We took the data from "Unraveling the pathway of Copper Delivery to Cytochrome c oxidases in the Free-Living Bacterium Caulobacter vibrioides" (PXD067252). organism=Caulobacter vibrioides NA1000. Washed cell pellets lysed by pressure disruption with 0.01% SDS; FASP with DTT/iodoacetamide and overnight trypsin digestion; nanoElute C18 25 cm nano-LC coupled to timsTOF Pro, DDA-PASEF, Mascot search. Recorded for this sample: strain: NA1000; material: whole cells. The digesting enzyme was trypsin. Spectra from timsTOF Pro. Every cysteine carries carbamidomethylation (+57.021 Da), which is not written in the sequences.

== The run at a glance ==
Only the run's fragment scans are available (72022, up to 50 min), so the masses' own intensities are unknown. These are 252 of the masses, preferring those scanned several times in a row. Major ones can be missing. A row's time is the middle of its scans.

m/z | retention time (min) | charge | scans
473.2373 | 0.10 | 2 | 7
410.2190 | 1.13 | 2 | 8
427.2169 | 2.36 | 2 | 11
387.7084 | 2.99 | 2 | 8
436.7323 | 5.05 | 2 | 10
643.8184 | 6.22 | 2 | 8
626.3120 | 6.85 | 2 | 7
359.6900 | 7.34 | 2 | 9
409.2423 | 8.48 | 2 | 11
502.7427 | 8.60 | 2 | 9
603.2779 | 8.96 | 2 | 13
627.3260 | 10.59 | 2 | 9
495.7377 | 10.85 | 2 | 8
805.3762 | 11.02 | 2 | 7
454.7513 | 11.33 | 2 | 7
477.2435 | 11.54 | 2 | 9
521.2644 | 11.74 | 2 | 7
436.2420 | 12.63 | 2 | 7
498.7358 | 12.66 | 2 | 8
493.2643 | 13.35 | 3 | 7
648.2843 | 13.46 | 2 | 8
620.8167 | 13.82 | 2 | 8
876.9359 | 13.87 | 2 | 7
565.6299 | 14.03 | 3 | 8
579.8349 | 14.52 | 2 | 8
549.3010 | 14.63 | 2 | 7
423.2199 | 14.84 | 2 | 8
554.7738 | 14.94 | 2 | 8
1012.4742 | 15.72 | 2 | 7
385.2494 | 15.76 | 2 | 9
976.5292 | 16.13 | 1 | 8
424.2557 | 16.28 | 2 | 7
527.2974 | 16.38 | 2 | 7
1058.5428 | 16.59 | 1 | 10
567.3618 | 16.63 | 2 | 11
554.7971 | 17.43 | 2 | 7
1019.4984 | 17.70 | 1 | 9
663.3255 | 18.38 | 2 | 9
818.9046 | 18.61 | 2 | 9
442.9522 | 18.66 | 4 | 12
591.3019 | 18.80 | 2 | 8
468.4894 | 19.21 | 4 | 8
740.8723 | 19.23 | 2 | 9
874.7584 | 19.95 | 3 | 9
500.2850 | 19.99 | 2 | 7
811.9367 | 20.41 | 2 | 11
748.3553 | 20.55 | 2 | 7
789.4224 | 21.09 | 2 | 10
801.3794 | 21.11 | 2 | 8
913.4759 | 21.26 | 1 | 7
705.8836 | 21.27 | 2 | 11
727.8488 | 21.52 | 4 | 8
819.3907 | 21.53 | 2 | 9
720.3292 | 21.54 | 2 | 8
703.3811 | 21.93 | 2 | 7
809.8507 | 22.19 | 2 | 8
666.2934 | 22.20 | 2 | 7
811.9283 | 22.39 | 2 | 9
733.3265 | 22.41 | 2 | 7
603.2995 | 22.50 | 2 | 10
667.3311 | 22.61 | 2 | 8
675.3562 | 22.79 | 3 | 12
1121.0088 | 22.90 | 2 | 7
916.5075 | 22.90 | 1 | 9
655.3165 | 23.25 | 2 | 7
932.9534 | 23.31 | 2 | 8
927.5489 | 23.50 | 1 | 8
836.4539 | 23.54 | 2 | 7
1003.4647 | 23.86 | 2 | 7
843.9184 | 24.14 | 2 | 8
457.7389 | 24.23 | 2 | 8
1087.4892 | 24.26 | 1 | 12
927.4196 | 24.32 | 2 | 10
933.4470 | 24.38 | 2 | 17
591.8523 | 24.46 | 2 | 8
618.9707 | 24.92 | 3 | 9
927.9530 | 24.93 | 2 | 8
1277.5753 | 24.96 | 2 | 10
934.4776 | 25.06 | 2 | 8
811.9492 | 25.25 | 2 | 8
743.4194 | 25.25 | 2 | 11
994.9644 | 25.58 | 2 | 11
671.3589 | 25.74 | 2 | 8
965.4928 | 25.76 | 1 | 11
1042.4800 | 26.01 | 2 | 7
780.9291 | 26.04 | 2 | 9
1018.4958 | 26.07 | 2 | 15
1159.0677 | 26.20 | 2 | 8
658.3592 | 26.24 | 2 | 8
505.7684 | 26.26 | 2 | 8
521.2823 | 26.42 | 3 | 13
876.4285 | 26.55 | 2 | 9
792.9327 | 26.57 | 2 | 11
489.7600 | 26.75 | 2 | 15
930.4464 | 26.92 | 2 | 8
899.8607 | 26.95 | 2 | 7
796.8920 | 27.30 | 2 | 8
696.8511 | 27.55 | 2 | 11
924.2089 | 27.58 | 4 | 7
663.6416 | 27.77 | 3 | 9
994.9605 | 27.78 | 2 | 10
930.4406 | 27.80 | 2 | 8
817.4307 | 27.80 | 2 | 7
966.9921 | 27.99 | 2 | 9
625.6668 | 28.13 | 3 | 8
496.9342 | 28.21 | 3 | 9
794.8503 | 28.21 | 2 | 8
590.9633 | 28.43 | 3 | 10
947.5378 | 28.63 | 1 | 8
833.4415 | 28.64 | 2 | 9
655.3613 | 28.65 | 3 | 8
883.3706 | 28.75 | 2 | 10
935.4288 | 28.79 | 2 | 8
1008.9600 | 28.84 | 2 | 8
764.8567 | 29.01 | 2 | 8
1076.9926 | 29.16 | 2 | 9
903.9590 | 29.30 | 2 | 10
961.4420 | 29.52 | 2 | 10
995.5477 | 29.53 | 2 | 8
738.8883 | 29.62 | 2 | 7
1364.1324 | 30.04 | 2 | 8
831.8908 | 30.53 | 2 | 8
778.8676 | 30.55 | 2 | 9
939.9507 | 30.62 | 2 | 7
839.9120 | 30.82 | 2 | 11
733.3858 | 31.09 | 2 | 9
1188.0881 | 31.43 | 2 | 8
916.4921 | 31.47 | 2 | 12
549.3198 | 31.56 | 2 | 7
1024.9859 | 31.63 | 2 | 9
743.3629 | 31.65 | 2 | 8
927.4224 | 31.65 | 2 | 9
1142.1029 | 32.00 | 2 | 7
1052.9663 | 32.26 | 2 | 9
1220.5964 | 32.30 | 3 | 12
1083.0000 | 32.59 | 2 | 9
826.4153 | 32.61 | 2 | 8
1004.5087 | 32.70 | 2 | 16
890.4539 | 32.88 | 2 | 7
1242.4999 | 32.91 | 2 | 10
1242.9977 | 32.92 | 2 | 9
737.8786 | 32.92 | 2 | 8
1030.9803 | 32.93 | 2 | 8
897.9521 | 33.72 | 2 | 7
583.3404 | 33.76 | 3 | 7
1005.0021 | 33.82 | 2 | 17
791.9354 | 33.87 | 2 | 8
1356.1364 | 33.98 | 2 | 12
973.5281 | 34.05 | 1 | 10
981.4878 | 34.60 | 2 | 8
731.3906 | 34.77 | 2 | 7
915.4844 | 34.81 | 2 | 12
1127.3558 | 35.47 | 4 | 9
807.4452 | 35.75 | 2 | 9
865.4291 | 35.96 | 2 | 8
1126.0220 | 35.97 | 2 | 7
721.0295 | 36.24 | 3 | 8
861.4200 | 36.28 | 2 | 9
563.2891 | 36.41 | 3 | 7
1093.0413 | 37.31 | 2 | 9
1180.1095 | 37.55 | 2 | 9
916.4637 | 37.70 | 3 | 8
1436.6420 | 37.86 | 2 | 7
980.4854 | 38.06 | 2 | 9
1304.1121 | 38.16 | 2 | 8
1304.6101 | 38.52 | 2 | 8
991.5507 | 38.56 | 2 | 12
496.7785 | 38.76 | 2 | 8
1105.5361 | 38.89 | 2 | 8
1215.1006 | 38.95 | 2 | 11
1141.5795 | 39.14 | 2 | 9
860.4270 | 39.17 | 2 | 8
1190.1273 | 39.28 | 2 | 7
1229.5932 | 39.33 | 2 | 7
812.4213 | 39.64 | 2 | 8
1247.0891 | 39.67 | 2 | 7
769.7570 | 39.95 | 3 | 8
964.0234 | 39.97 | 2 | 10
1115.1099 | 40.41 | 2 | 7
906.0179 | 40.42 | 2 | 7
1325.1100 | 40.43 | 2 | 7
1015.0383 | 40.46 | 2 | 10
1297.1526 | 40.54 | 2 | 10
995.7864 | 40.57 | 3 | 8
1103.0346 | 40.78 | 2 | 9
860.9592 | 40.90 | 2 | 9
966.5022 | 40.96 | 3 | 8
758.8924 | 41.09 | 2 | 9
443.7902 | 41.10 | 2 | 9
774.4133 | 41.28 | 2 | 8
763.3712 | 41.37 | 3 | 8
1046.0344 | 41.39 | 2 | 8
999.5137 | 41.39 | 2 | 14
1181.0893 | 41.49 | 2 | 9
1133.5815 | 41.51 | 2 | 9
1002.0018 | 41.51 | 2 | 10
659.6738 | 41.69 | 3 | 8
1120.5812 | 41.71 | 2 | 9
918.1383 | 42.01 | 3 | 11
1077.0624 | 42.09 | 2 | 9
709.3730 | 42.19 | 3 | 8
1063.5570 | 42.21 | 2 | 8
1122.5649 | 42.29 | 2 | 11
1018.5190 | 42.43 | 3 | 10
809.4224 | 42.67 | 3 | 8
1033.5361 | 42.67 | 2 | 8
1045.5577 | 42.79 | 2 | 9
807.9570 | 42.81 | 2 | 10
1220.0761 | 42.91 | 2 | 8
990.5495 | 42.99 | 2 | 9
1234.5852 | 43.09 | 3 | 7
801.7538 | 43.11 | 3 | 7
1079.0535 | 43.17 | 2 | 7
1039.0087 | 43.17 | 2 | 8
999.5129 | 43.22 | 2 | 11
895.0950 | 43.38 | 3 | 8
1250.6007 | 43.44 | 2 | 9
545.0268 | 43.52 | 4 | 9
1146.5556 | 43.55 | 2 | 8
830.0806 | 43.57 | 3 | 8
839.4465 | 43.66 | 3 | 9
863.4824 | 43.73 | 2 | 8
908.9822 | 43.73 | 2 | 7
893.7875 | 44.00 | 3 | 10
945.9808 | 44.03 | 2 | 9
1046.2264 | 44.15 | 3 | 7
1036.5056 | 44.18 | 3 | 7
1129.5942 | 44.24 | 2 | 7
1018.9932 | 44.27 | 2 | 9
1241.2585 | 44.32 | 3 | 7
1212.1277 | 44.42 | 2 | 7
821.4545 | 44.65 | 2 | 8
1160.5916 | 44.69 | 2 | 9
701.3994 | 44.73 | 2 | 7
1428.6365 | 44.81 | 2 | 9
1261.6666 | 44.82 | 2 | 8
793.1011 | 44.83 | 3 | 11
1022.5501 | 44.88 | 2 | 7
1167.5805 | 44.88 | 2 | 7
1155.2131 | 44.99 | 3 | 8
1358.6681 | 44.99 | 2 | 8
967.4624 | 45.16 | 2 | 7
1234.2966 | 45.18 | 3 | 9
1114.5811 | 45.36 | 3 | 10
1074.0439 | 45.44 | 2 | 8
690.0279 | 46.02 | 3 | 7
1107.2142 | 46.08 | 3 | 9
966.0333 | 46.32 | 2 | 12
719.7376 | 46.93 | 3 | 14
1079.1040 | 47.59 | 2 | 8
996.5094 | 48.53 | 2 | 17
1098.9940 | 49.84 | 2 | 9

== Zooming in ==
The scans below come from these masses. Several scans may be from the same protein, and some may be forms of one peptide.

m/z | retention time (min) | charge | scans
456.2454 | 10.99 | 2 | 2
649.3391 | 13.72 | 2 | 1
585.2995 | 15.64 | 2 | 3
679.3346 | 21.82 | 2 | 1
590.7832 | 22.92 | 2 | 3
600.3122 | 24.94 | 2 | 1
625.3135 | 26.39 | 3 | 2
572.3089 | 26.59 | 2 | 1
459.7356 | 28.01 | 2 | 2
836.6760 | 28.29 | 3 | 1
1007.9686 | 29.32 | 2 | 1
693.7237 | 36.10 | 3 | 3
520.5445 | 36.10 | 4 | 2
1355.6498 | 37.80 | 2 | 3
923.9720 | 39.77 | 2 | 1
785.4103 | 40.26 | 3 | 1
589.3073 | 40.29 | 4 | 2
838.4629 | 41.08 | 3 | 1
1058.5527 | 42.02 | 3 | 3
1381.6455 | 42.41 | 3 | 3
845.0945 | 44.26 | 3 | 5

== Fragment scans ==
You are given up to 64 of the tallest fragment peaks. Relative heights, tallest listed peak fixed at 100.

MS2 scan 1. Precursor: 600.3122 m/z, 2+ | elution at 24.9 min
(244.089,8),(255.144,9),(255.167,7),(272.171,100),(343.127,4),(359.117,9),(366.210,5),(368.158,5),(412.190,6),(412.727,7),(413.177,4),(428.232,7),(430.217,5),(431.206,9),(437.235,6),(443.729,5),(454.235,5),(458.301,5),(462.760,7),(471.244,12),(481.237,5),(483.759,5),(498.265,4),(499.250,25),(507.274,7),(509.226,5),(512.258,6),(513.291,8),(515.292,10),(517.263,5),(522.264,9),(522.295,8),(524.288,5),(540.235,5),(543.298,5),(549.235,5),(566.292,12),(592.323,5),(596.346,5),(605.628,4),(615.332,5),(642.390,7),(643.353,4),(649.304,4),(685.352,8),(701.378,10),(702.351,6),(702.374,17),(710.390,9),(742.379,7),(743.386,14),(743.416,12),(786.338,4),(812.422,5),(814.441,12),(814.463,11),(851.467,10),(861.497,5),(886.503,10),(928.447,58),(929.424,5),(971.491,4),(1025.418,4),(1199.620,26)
Best candidate: GEGAALWKDPR
Match probability: 0.99
Protein: Transporter, major facilitator superfamily (CCNA_00788, A0A0H3C6A6)
Peak assignments:
y2	272.171
b9	928.447
parent	1199.620
b6	499.250
y6	814.463
y5	701.378
y4	515.292
y2-NH3	255.144
b3	244.089
y9^2+	507.274
b6-H2O	481.237
b5-H2O	368.158
y4-NH3	498.265

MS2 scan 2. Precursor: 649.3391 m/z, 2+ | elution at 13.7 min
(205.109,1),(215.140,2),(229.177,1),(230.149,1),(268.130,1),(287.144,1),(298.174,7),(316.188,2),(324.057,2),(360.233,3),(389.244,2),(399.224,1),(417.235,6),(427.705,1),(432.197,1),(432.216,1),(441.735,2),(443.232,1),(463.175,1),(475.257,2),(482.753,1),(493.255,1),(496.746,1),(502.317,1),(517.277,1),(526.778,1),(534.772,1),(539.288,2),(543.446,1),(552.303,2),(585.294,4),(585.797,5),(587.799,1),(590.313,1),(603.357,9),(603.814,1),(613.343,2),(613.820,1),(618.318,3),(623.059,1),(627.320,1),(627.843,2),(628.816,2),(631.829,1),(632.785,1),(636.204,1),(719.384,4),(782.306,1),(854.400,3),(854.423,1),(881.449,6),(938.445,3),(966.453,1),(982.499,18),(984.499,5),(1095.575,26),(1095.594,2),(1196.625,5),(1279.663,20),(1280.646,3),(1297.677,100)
Best candidate: TTLTYDKDGRK
Match probability: 0.99
Protein: AcrR-family transcriptional regulator (CCNA_03453, A0A0H3CD48)
Peak assignments:
parent	1297.677
y9	1095.575
y8	982.499
y5	603.357
b3-H2O	298.174
b4	417.235
y7	881.449
y10	1196.625
y3	360.233
b8	938.445
y4	475.257
y9-H2O^2+	539.288
b3	316.188
y7-H2O^2+	432.216
b4-H2O	399.224
y10-NH3^2+	590.313
y8-H2O^2+	482.753

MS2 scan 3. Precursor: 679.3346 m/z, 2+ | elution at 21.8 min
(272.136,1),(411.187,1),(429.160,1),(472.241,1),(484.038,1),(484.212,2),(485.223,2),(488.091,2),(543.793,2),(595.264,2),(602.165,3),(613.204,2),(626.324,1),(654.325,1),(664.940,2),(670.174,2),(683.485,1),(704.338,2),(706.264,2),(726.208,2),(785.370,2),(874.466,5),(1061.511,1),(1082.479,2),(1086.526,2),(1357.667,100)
Best candidate: RDPDGLAAQVCR
Match probability: 0.90
Protein: Acetyltransferase (CCNA_01389, A0A0H3C7T6)
Peak assignments:
parent	1357.667
y8	874.466
y10	1086.526
b4	484.212
y6	704.338
b6	654.325
b2	272.136
a6	626.324

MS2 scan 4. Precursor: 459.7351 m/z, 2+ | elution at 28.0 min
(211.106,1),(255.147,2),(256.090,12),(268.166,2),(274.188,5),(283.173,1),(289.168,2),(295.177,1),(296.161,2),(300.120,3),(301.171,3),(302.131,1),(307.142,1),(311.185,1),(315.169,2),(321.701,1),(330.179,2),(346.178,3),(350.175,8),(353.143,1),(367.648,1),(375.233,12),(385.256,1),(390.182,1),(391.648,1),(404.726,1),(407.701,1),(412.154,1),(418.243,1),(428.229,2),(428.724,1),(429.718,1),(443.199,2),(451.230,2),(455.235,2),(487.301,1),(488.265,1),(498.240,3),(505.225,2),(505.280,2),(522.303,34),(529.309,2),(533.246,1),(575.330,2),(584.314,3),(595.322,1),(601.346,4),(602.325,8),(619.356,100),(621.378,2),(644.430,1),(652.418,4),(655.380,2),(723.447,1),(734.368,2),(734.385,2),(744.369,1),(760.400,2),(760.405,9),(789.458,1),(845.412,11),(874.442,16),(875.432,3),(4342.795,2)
Best candidate: T(-h2o)TDPFTVR
Match probability: 0.45
Lower-ranked matches: TT(-h2o)DPFTVR (confidence 0.45)
The doubt is over which residue is modified.
Protein: Uncharacterized protein (CCNA_03557, A0A0H3CBW5)
Peak assignments under the best match:
y5	619.356
y4	522.303
y3	375.233
y5-NH3	602.325
y2	274.188
y5-H2O	601.346
b3	300.120
internal-PFT	346.178
y4-NH3	505.280
parent-NH3^2+	451.230
y6	734.385
b7	744.369

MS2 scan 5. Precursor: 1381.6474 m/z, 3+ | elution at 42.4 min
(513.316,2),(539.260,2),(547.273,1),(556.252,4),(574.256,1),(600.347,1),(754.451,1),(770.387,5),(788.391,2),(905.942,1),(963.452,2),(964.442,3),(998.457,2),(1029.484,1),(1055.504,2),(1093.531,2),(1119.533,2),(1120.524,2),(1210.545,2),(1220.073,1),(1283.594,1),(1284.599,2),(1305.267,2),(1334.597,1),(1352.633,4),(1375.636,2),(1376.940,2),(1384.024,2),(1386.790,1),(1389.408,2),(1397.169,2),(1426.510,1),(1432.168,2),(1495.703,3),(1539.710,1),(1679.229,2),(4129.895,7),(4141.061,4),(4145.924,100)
Best candidate: NVCTVTIDYSQAPEQAQELAN(deam)GLHDWATWENSPQLR
Match probability: 0.30
Lower-ranked matches: NVCTVTIDYSQAPEQAQELANGLHDWATWEN(deam)SPQLR (confidence 0.25)
The doubt is over which residue is modified.
Protein: Uncharacterized protein (CCNA_03557, A0A0H3CBW5), if the peptide is right
Peak assignments under the best match:
b7-H2O	770.387
b5-H2O	556.252
b12	1352.633
y26^2+	1495.703
y17^2+	998.457
b7	788.391
parent-H2O^3+	1375.636
y4	513.316
y21-NH3^2+	1210.545
y19^2+	1119.533
b12-H2O	1334.597
b5	574.256
y5	600.347

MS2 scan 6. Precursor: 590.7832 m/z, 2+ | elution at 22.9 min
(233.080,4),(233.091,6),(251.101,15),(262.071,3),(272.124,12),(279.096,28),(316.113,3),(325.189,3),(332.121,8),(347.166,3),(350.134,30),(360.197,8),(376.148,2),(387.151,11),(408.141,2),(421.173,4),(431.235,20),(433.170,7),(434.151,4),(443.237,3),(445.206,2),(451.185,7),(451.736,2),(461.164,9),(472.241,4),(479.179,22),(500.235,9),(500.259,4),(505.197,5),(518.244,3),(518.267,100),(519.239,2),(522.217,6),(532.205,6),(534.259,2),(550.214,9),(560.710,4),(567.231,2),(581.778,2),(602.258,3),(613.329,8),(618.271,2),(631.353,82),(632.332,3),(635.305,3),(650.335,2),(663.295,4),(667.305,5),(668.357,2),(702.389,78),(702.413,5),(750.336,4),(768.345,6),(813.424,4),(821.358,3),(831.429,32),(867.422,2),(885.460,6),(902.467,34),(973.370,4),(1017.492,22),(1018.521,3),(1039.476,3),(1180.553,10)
Best candidate: YDAEALSAANR
Match probability: 0.99
Protein: Iron-regulated outer membrane virulence protein (CCNA_01196, A0A0H3C8V7)
Peak assignments:
y5	518.267
y6	631.353
y7	702.389
y9	902.467
y8	831.429
b3	350.134
b2	279.096
b4	479.179
y10	1017.492
y4	431.235
a2	251.101
internal-AEA	272.124
internal-DAEA	387.151
parent	1180.553
b4-H2O	461.164
b5	550.214
b3-H2O	332.121
y3	360.197
a4	451.185
b5-H2O	532.205
a5	522.217
y5-H2O	500.259
y8-H2O	813.424
b7	750.336
b6	663.295
a6	635.305
internal-DAE	316.113
b8	821.358
y9^2+	451.736
parent-H2O^2+	581.778

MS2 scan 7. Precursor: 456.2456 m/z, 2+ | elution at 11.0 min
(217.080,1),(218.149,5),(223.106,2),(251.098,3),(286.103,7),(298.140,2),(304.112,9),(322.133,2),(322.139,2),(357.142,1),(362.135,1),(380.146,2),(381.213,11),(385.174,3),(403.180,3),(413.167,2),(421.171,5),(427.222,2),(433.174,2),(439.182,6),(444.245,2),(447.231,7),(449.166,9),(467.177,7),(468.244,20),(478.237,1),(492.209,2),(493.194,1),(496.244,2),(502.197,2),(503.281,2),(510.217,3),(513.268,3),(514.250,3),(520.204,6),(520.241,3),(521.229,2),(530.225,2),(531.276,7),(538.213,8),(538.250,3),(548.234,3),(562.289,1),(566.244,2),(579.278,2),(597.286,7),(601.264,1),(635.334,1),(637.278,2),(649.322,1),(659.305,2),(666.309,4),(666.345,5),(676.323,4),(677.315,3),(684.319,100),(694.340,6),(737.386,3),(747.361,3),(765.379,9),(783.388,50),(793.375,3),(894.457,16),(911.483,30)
Best candidate: KVSESYAK
Match probability: 0.99
Protein: ASC-1 homology domain protein (CCNA_00804, A0A0H3C5L6)
Peak assignments:
y6	684.319
y7	783.388
parent	911.483
y4	468.244
y3	381.213
internal-SES	304.112
b7	765.379
internal-SES-H2O	286.103
y5	597.286
internal-SESY	467.177
b5	531.276
b6	694.340
a6	666.345
y2	218.149
b6-H2O	676.323
y6-H2O	666.309
b5-NH3	514.250
b7-H2O	747.361
internal-VSES	403.180
a7	737.386
b6-NH3	677.315
b5-H2O	513.268
b4	444.245
a5	503.281
y5-H2O	579.278
internal-ESY	380.146
internal-SYA	322.139
b4-NH3	427.222
internal-SE	217.080
internal-ESY-H2O	362.135

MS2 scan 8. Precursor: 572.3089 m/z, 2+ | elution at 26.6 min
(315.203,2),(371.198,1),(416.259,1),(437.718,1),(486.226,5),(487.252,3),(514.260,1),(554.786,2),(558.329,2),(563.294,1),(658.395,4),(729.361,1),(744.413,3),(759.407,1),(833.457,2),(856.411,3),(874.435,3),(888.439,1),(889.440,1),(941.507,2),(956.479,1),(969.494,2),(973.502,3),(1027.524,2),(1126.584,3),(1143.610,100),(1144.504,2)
Best candidate: VRDDIEQIR
Match probability: 0.90
Protein: Molybdenum cofactor biosynthesis protein B (moaB, A0A0H3C3L0)
Peak assignments:
parent	1143.610
b4	486.226
y5	658.395
b7	856.411
b8	969.494
y8-NH3	1027.524
parent-H2O^2+	563.294
y7 isotope	889.440
y8-NH3^2+	514.260
y7	888.439
b3	371.198
y3	416.259

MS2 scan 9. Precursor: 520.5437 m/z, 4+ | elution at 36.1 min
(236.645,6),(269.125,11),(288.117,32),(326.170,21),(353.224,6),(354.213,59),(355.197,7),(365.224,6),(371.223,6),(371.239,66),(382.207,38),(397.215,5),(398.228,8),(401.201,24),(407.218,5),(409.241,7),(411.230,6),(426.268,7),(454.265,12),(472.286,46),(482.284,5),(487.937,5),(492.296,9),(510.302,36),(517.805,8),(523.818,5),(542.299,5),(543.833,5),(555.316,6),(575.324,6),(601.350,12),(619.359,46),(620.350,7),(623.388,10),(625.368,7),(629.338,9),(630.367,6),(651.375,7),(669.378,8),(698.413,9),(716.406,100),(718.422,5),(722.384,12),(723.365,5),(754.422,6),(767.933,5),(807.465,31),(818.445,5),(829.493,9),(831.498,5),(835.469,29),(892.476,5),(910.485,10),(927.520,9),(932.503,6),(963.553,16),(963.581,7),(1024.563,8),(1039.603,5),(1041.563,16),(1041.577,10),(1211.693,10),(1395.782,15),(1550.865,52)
Best candidate: SEALKPGGGIKPDLPFTPVR
Match probability: 0.99
Protein: Molybdenum cofactor biosynthesis protein B (moaB, A0A0H3C3L0)
Peak assignments:
y6	716.406
y3	371.239
y3-NH3	354.213
y15	1550.865
y5	619.359
y4	472.286
internal-PGGGI	382.207
internal-PGGGIK	510.302
b3	288.117
b4	401.201
internal-PDL	326.170
b8-H2O	722.384
y5-H2O	601.350
internal-IKPD	454.265
internal-PGGG	269.125
b10	910.485
y9	1041.577
y7	829.493
y9-NH3	1024.563
y4^2+	236.645
b10-H2O	892.476
b8-NH3	723.365
internal-PFTPV	542.299

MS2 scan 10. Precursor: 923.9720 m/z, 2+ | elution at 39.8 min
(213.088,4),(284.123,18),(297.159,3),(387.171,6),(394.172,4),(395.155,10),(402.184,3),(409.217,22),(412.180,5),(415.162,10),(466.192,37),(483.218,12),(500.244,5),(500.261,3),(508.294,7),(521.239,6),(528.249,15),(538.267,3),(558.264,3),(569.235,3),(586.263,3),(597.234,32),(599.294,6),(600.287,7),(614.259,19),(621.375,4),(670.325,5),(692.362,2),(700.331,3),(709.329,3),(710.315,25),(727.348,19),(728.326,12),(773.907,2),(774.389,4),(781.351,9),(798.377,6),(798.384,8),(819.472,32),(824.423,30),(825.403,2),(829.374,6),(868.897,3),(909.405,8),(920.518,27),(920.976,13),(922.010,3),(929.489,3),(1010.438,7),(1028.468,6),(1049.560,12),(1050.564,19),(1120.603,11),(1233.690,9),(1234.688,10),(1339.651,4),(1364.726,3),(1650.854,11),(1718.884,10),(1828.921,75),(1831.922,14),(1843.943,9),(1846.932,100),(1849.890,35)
Best candidate: QAPDAMLAETPTLVAYR
Match probability: 0.99
Protein: Glutathione S-transferase (CCNA_02995, A0A0H3CDM5)
Peak assignments:
parent	1846.932
b5-NH3	466.192
y7	819.472
b6-NH3	597.234
y15^2+	824.423
y8	920.518
b7-NH3	710.315
y3	409.217
b7	727.348
b6	614.259
internal-APD	284.123
internal-PDAML	528.249
y9	1049.560
b5	483.218
y10	1120.603
b4-NH3	395.155
y11 isotope	1234.688
y16	1718.884
internal-PDAM	415.162
b8-NH3	781.351
y11	1233.690
b9-H2O	909.405
b8	798.384
y4	508.294
b10	1028.468
b4	412.180
b4-H2O	394.172
b13	1339.651
y5	621.375
internal-PD	213.088
a6	586.263
y12	1364.726
b3	297.159
b7-H2O	709.329

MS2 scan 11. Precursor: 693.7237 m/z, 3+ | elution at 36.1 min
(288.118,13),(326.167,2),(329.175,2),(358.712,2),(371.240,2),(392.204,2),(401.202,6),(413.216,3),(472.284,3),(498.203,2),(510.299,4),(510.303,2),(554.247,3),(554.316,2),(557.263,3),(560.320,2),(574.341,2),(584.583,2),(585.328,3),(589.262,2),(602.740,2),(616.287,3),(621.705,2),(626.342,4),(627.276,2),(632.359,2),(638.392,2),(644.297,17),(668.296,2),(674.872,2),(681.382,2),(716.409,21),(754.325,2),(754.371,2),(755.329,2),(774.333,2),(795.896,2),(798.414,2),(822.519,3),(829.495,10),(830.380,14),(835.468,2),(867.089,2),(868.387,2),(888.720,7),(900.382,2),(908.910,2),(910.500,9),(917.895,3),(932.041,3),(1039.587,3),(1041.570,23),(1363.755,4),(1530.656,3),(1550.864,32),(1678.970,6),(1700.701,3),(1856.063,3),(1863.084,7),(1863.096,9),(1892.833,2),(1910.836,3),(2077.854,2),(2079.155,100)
The same neutral mass as scan 9, at another charge and at about the same time. The peaks in common include that scan's b4, b10, y3, y4, y6, y7, y9 and y15.
Best candidate: SEALKPGGGIKPDLPFTPVR
Match probability: 0.99
Protein: Molybdenum cofactor biosynthesis protein B (moaB, A0A0H3C3L0)
Peak assignments:
parent	2079.155
y15	1550.864
y9	1041.570
y6	716.409
b3	288.118
y7	829.495
b10	910.500
y18	1863.084
y16	1678.970
b4	401.202
b6	626.342
b14	1363.755
y10^2+	585.328
y18^2+	932.041
y4	472.284
y6^2+	358.712
y3	371.240
internal-PGGGIK	510.303

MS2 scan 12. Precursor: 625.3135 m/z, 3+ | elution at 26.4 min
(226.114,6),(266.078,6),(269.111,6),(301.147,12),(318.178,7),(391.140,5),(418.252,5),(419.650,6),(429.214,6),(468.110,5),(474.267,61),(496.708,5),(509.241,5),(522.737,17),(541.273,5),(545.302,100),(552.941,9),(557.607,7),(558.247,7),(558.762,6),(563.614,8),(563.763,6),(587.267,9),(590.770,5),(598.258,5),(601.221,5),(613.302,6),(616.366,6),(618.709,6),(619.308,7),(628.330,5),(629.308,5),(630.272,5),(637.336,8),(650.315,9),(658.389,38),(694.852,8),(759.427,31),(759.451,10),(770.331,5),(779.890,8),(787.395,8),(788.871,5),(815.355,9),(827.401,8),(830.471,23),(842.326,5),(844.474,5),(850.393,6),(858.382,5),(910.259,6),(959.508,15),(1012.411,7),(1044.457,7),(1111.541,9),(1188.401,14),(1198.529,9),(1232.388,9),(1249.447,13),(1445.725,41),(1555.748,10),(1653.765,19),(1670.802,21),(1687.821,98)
Best candidate: SVNQGDADKEATIAGLER
Match probability: 0.99
Protein: Transporter, major facilitator superfamily (CCNA_00788, A0A0H3C6A6)
Peak assignments:
y5	545.302
y16	1687.821
y4	474.267
y14	1445.725
y6	658.389
y7	759.427
y8	830.471
y16-NH3	1670.802
b10^2+	522.737
y9	959.508
b3	301.147
y15-H2O	1555.748
b12-H2O	1198.529
y12^2+	637.336
y13^2+	694.852
y15^2+	787.395
b10	1044.457
parent-H2O^3+	619.308
b11^2+	558.247
b4	429.214
y12-H2O^2+	628.330

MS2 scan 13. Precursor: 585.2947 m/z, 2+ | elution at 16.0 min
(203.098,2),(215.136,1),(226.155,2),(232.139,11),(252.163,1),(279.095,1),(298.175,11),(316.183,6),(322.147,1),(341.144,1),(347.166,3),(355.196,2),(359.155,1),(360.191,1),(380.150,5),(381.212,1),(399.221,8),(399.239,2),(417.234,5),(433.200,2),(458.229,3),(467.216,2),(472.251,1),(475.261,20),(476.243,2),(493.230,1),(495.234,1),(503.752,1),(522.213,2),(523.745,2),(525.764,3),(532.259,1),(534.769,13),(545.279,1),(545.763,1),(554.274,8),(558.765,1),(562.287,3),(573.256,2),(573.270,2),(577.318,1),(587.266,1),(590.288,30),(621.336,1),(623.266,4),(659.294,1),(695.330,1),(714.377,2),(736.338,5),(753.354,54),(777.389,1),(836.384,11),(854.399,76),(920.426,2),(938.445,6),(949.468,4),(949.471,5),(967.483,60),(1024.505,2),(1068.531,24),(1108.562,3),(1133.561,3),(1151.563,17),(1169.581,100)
Relative to scan 2, this peptide measures about 128.09 Da lighter. Recurring here: scan 2's b3, b4 and b8. Moved by the same mass: that scan's y3 to 232.139 (y2 here), y4 to 347.166 (y3 here), y5 to 475.261 (y4 here), y7 to 753.354 (y6 here), y8 to 854.399 (y7 here).
Best candidate: TTLTYDKDGR
Match probability: 0.99
Protein: AcrR-family transcriptional regulator (CCNA_03453, A0A0H3CD48)
Peak assignments:
parent	1169.581
y7	854.399
y8	967.483
y6	753.354
y5	590.288
y9	1068.531
y4	475.261
y9^2+	534.769
b3-H2O	298.175
y2	232.139
y7-H2O	836.384
b4-H2O	399.221
b3	316.183
b8	938.445
y8-H2O	949.471
b4	417.234
b5-H2O	562.287
y9-H2O^2+	525.764
y3	347.166
y5-NH3	573.256
b8-H2O	920.426
internal-YD	279.095
internal-DKD	359.155
b6	695.330
internal-LTYD	493.230

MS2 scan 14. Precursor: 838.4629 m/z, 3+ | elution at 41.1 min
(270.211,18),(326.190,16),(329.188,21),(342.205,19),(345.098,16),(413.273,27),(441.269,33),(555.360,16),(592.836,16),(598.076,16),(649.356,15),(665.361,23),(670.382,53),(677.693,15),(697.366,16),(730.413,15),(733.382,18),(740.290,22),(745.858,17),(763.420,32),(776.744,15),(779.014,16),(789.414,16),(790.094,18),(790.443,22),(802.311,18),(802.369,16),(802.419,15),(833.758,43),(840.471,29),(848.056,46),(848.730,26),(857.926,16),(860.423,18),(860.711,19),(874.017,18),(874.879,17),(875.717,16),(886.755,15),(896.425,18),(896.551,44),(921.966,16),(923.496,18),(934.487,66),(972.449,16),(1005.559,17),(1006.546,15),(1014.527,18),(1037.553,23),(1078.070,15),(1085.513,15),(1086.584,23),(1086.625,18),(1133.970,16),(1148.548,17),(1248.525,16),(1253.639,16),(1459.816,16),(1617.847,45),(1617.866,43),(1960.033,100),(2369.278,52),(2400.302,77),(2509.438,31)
Best candidate: LLDVLDKVCKPQVAGGDFAQLVK
Match probability: 0.90
Protein: Uncharacterized protein (CCNA_03557, A0A0H3CBW5)
Peak assignments:
y18	1960.033
y22	2400.302
y9	934.487
y15	1617.847
b8	896.551
b4	441.269
a4	413.273
y13^2+	665.361
y20^2+	1086.584
b14^2+	790.443
b3	342.205
b10^2+	592.836
b20^2+	1078.070

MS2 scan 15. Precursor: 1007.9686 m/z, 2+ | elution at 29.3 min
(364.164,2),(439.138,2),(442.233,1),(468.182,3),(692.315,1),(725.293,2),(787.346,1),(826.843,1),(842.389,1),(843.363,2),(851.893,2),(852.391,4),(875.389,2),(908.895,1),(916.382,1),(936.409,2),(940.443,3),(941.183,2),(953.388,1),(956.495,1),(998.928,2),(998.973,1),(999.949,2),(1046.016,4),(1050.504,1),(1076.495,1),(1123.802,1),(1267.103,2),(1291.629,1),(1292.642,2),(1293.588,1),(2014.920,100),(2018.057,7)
Best candidate: VVDQPDADHVTLTMECGK
Match probability: 0.90
Protein: tRNA pseudouridine synthase B (truB, P58063)
Peak assignments:
parent	2014.920
y6	725.293
y3	364.164
b4	442.233
y14^2+	787.346
y16^2+	908.895
b10	1076.495

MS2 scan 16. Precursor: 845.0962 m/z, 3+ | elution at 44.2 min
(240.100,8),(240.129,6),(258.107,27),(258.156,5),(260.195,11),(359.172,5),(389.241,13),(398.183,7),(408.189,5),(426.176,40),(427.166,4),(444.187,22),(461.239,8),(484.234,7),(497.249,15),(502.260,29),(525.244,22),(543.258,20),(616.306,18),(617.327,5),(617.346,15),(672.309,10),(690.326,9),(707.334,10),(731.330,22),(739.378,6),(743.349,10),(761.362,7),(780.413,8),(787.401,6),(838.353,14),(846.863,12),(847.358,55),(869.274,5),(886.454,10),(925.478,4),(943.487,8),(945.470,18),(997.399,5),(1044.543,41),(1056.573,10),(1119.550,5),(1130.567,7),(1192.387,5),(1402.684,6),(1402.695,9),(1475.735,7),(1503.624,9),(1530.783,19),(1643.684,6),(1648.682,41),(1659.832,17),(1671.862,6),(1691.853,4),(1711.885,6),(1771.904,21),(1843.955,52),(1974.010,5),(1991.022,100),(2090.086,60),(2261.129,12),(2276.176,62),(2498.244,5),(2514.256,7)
Best candidate: EQWVFALEKPFNVTLDNPGSNK
Match probability: 0.99
Protein: Uncharacterized protein (CCNA_03557, A0A0H3CBW5)
Peak assignments:
y18	1991.022
y20	2276.176
y19	2090.086
y17	1843.955
y10	1044.543
b3-H2O	426.176
y5	502.260
b2	258.107
y7	731.330
b3	444.187
b4-H2O	525.244
b4	543.258
y14	1530.783
y9	945.470
y6	616.306
y15	1659.832
b6-H2O	743.349
b5-H2O	672.309
b5	690.326
y13	1402.695
internal-FALE	461.239
b2-H2O	240.100
b6	761.362
b14-H2O	1671.862
y18-NH3	1974.010
internal-PFN	359.172
b3-NH3	427.166

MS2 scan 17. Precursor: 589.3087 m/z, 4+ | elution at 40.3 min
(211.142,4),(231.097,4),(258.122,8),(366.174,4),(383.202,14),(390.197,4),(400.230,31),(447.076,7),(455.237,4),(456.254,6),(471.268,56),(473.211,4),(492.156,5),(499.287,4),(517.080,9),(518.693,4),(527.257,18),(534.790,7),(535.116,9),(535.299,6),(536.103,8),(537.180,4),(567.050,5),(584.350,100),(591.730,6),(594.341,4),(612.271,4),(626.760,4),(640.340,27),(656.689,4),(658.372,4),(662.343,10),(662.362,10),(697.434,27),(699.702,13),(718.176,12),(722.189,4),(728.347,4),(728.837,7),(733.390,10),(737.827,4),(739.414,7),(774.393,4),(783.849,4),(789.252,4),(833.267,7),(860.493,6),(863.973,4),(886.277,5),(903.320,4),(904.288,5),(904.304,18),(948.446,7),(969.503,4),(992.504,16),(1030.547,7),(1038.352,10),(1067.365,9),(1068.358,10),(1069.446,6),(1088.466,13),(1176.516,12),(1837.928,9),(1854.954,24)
Best candidate: WALEELGRPYAVETVLHQDK
Match probability: 0.90
Protein: Glutathione S-transferase (CCNA_02995, A0A0H3CDM5)
Peak assignments:
y5	640.340
y16	1854.954
y4	527.257
y17^2+	992.504
y18^3+	699.702
y16-NH3	1837.928
b2	258.122
y6	739.414
y9^2+	534.790
internal-ELGR	456.254
y8	969.503
y3	390.197

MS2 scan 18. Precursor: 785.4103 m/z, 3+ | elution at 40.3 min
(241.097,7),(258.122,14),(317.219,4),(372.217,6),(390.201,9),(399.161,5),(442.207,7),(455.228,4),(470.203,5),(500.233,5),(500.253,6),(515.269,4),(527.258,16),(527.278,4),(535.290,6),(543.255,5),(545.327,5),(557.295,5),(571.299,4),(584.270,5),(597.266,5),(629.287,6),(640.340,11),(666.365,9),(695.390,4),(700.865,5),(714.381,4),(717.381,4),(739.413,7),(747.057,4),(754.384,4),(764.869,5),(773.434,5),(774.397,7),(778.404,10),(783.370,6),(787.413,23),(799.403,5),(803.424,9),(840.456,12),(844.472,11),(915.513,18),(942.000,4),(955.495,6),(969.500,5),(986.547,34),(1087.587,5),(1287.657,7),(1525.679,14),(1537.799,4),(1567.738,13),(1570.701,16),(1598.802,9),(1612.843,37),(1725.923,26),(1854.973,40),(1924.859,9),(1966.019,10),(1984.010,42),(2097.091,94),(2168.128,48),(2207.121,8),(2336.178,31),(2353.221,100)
The same neutral mass as scan 17, at another charge and at about the same time. The peaks in common include scan 17's b2, y3, y4, y5, y6, y8 and y16.
Best candidate: WALEELGRPYAVETVLHQDK
Match probability: 0.99
Protein: Glutathione S-transferase (CCNA_02995, A0A0H3CDM5)
Peak assignments:
y18	2097.091
y19	2168.128
y17	1984.010
y16	1854.973
y14	1612.843
y15	1725.923
y4	527.258
b2	258.122
y7	840.456
y5	640.340
y13^2+	778.404
y17-H2O	1966.019
b14-NH3	1598.802
y3	390.201
y6	739.413
b8	955.495
b5	629.287
b4	500.253
y8	969.500
b7	799.403
y13-H2O	1537.799

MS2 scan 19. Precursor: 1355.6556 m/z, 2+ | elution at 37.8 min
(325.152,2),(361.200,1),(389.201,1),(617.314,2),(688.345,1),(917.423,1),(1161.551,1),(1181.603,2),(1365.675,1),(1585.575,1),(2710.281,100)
Best candidate: VSTTPANDQFSTPATGYGLNAAWQGR
Match probability: 0.60
Protein: Iron-regulated outer membrane virulence protein (CCNA_01196, A0A0H3C8V7), if the peptide is right
Peak assignments:
parent	2710.281
y5	617.314
y6	688.345
y22^2+	1161.551
b4	389.201

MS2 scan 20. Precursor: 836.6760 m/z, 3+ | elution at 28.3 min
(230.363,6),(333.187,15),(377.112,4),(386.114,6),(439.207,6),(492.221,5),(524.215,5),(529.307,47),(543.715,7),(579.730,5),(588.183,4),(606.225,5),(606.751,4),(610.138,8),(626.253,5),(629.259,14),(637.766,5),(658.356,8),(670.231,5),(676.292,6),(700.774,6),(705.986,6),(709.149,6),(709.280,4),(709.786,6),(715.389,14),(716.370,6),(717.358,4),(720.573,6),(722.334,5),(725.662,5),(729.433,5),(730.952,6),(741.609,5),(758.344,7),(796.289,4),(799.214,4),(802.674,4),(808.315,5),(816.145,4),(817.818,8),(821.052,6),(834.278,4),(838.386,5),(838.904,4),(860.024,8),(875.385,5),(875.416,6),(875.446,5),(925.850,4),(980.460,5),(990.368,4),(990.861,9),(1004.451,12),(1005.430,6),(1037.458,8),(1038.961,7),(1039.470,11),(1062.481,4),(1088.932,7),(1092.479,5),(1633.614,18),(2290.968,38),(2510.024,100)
Best candidate: GCGCDFHPVQVCSECGEPVSAR
Match probability: 0.99
Protein: MarR-family transcriptional regulator (CCNA_00682, A0A0H3C5C3)
Peak assignments:
y5	529.307
y20	2290.968
b14	1633.614
y3	333.187
b11^2+	629.259
y9	1004.451
b17^2+ isotope	990.861
y6	658.356
y18^2+	1037.458
b12-NH3^2+	700.774
b12^2+ isotope	709.786
y8	875.416
b14-H2O^2+	808.315
b10^2+	579.730
y11^2+	626.253
b12^2+	709.280
b16^2+	925.850
internal-CSE	377.112
b17^2+	990.368
b7	834.278

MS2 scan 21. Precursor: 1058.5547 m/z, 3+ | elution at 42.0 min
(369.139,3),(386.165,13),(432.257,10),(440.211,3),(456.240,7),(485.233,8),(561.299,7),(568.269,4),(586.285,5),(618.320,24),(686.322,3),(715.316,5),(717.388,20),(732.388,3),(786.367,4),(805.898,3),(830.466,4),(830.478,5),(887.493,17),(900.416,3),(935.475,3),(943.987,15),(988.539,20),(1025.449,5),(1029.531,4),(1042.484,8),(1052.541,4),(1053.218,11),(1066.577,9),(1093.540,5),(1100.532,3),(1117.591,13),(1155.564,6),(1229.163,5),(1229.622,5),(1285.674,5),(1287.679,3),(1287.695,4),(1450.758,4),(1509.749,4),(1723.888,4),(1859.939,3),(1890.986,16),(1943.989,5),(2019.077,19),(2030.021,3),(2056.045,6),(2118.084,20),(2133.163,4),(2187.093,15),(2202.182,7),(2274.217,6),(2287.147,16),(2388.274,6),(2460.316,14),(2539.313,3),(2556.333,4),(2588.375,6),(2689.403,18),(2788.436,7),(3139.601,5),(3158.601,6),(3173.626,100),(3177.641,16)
Best candidate: VGNDVTEANAALKPETLYGLETGLVGEGTVR
Match probability: 0.90
Protein: Iron-regulated outer membrane virulence protein (CCNA_01196, A0A0H3C8V7)
Peak assignments:
parent	3173.626
y6	618.320
y10	988.539
y7	717.388
y19	2019.077
y26	2689.403
y9	887.493
b22	2287.147
y18	1890.986
b18^2+	943.987
y11	1117.591
b4	386.165
y4	432.257
y20^2+	1066.577
b11	1042.484
b5	485.233
y5	561.299
y27	2788.436
y23	2388.274
y25	2588.375
b12	1155.564
y22	2274.217
b6	586.285
b21^2+	1093.540
b7	715.316
y8	830.478
y25-H2O^2+	1285.674
b11-NH3	1025.449
b19	1943.989
b15	1509.749
b8	786.367
b17	1723.888
y14	1450.758
parent-H2O^3+	1052.541
y13	1287.695
b25	2556.333
b6-H2O	568.269
b25-NH3	2539.313
b4-NH3	369.139
b16^2+	805.898
b9	900.416
b18-NH3^2+	935.475

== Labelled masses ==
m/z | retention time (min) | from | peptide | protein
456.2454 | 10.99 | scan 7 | KVSESYAK | ASC-1 homology domain protein (A0A0H3C5L6)
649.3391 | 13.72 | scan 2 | TTLTYDKDGRK | AcrR-family transcriptional regulator (A0A0H3CD48)
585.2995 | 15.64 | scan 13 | TTLTYDKDGR | AcrR-family transcriptional regulator (A0A0H3CD48)
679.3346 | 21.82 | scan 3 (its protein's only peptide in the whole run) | RDPDGLAAQVCR | Acetyltransferase (A0A0H3C7T6) (rests on one peptide)
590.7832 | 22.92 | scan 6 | YDAEALSAANR | Iron-regulated outer membrane virulence protein (A0A0H3C8V7)
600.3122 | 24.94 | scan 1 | GEGAALWKDPR | Transporter, major facilitator superfamily (A0A0H3C6A6)
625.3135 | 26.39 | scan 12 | SVNQGDADKEATIAGLER | Transporter, major facilitator superfamily (A0A0H3C6A6)
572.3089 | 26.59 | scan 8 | VRDDIEQIR | moaB
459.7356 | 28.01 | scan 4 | T(-h2o)TDPFTVR (site uncertain) | Uncharacterized protein (A0A0H3CBW5)
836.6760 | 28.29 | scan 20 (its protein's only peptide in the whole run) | GCGCDFHPVQVCSECGEPVSAR | MarR-family transcriptional regulator (A0A0H3C5C3) (rests on one peptide)
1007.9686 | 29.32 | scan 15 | VVDQPDADHVTLTMECGK | truB
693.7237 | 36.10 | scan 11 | SEALKPGGGIKPDLPFTPVR | moaB
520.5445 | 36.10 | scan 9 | SEALKPGGGIKPDLPFTPVR | moaB
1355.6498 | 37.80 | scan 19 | VSTTPANDQFSTPATGYGLNAAWQGR (uncertain) | Iron-regulated outer membrane virulence protein (A0A0H3C8V7), if the peptide is right
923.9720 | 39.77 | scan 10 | QAPDAMLAETPTLVAYR | Glutathione S-transferase (A0A0H3CDM5)
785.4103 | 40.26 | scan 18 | WALEELGRPYAVETVLHQDK | Glutathione S-transferase (A0A0H3CDM5)
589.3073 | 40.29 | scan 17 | WALEELGRPYAVETVLHQDK | Glutathione S-transferase (A0A0H3CDM5)
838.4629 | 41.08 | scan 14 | LLDVLDKVCKPQVAGGDFAQLVK | Uncharacterized protein (A0A0H3CBW5)
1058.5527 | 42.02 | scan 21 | VGNDVTEANAALKPETLYGLETGLVGEGTVR | Iron-regulated outer membrane virulence protein (A0A0H3C8V7)
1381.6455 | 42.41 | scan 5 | NVCTVTIDYSQAPEQAQELAN(deam)GLHDWATWENSPQLR (only a guess) | Uncharacterized protein (A0A0H3CBW5), if the peptide is right
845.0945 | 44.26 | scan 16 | EQWVFALEKPFNVTLDNPGSNK | Uncharacterized protein (A0A0H3CBW5)

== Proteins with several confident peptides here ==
- Scans 1 and 12: 2 peptides of Transporter, major facilitator superfamily (CCNA_00788, A0A0H3C6A6). These scans cover residues 225-235 and 415-432 of its 438 residues.
- Scans 2 and 13: 2 peptides of AcrR-family transcriptional regulator (CCNA_03453, A0A0H3CD48). These scans cover residues 173-183 of its 209 residues.
- Scans 4, 14 and 16: 3 peptides of Uncharacterized protein (CCNA_03557, A0A0H3CBW5). These scans cover residues 86-116 and 125-146 of its 241 residues. Scan 5 may belong here too.
- Scans 6 and 21: 2 peptides of Iron-regulated outer membrane virulence protein (CCNA_01196, A0A0H3C8V7). These scans cover residues 34-44 and 438-468 of its 659 residues. Scan 19 may belong here too.
- Scans 8, 9 and 11: 2 peptides of Molybdenum cofactor biosynthesis protein B (moaB, A0A0H3C3L0). These scans cover residues 2-21 and 59-67 of its 183 residues.
- Scans 10, 17 and 18: 2 peptides of Glutathione S-transferase (CCNA_02995, A0A0H3CDM5). These scans cover residues 26-45 and 172-188 of its 217 residues.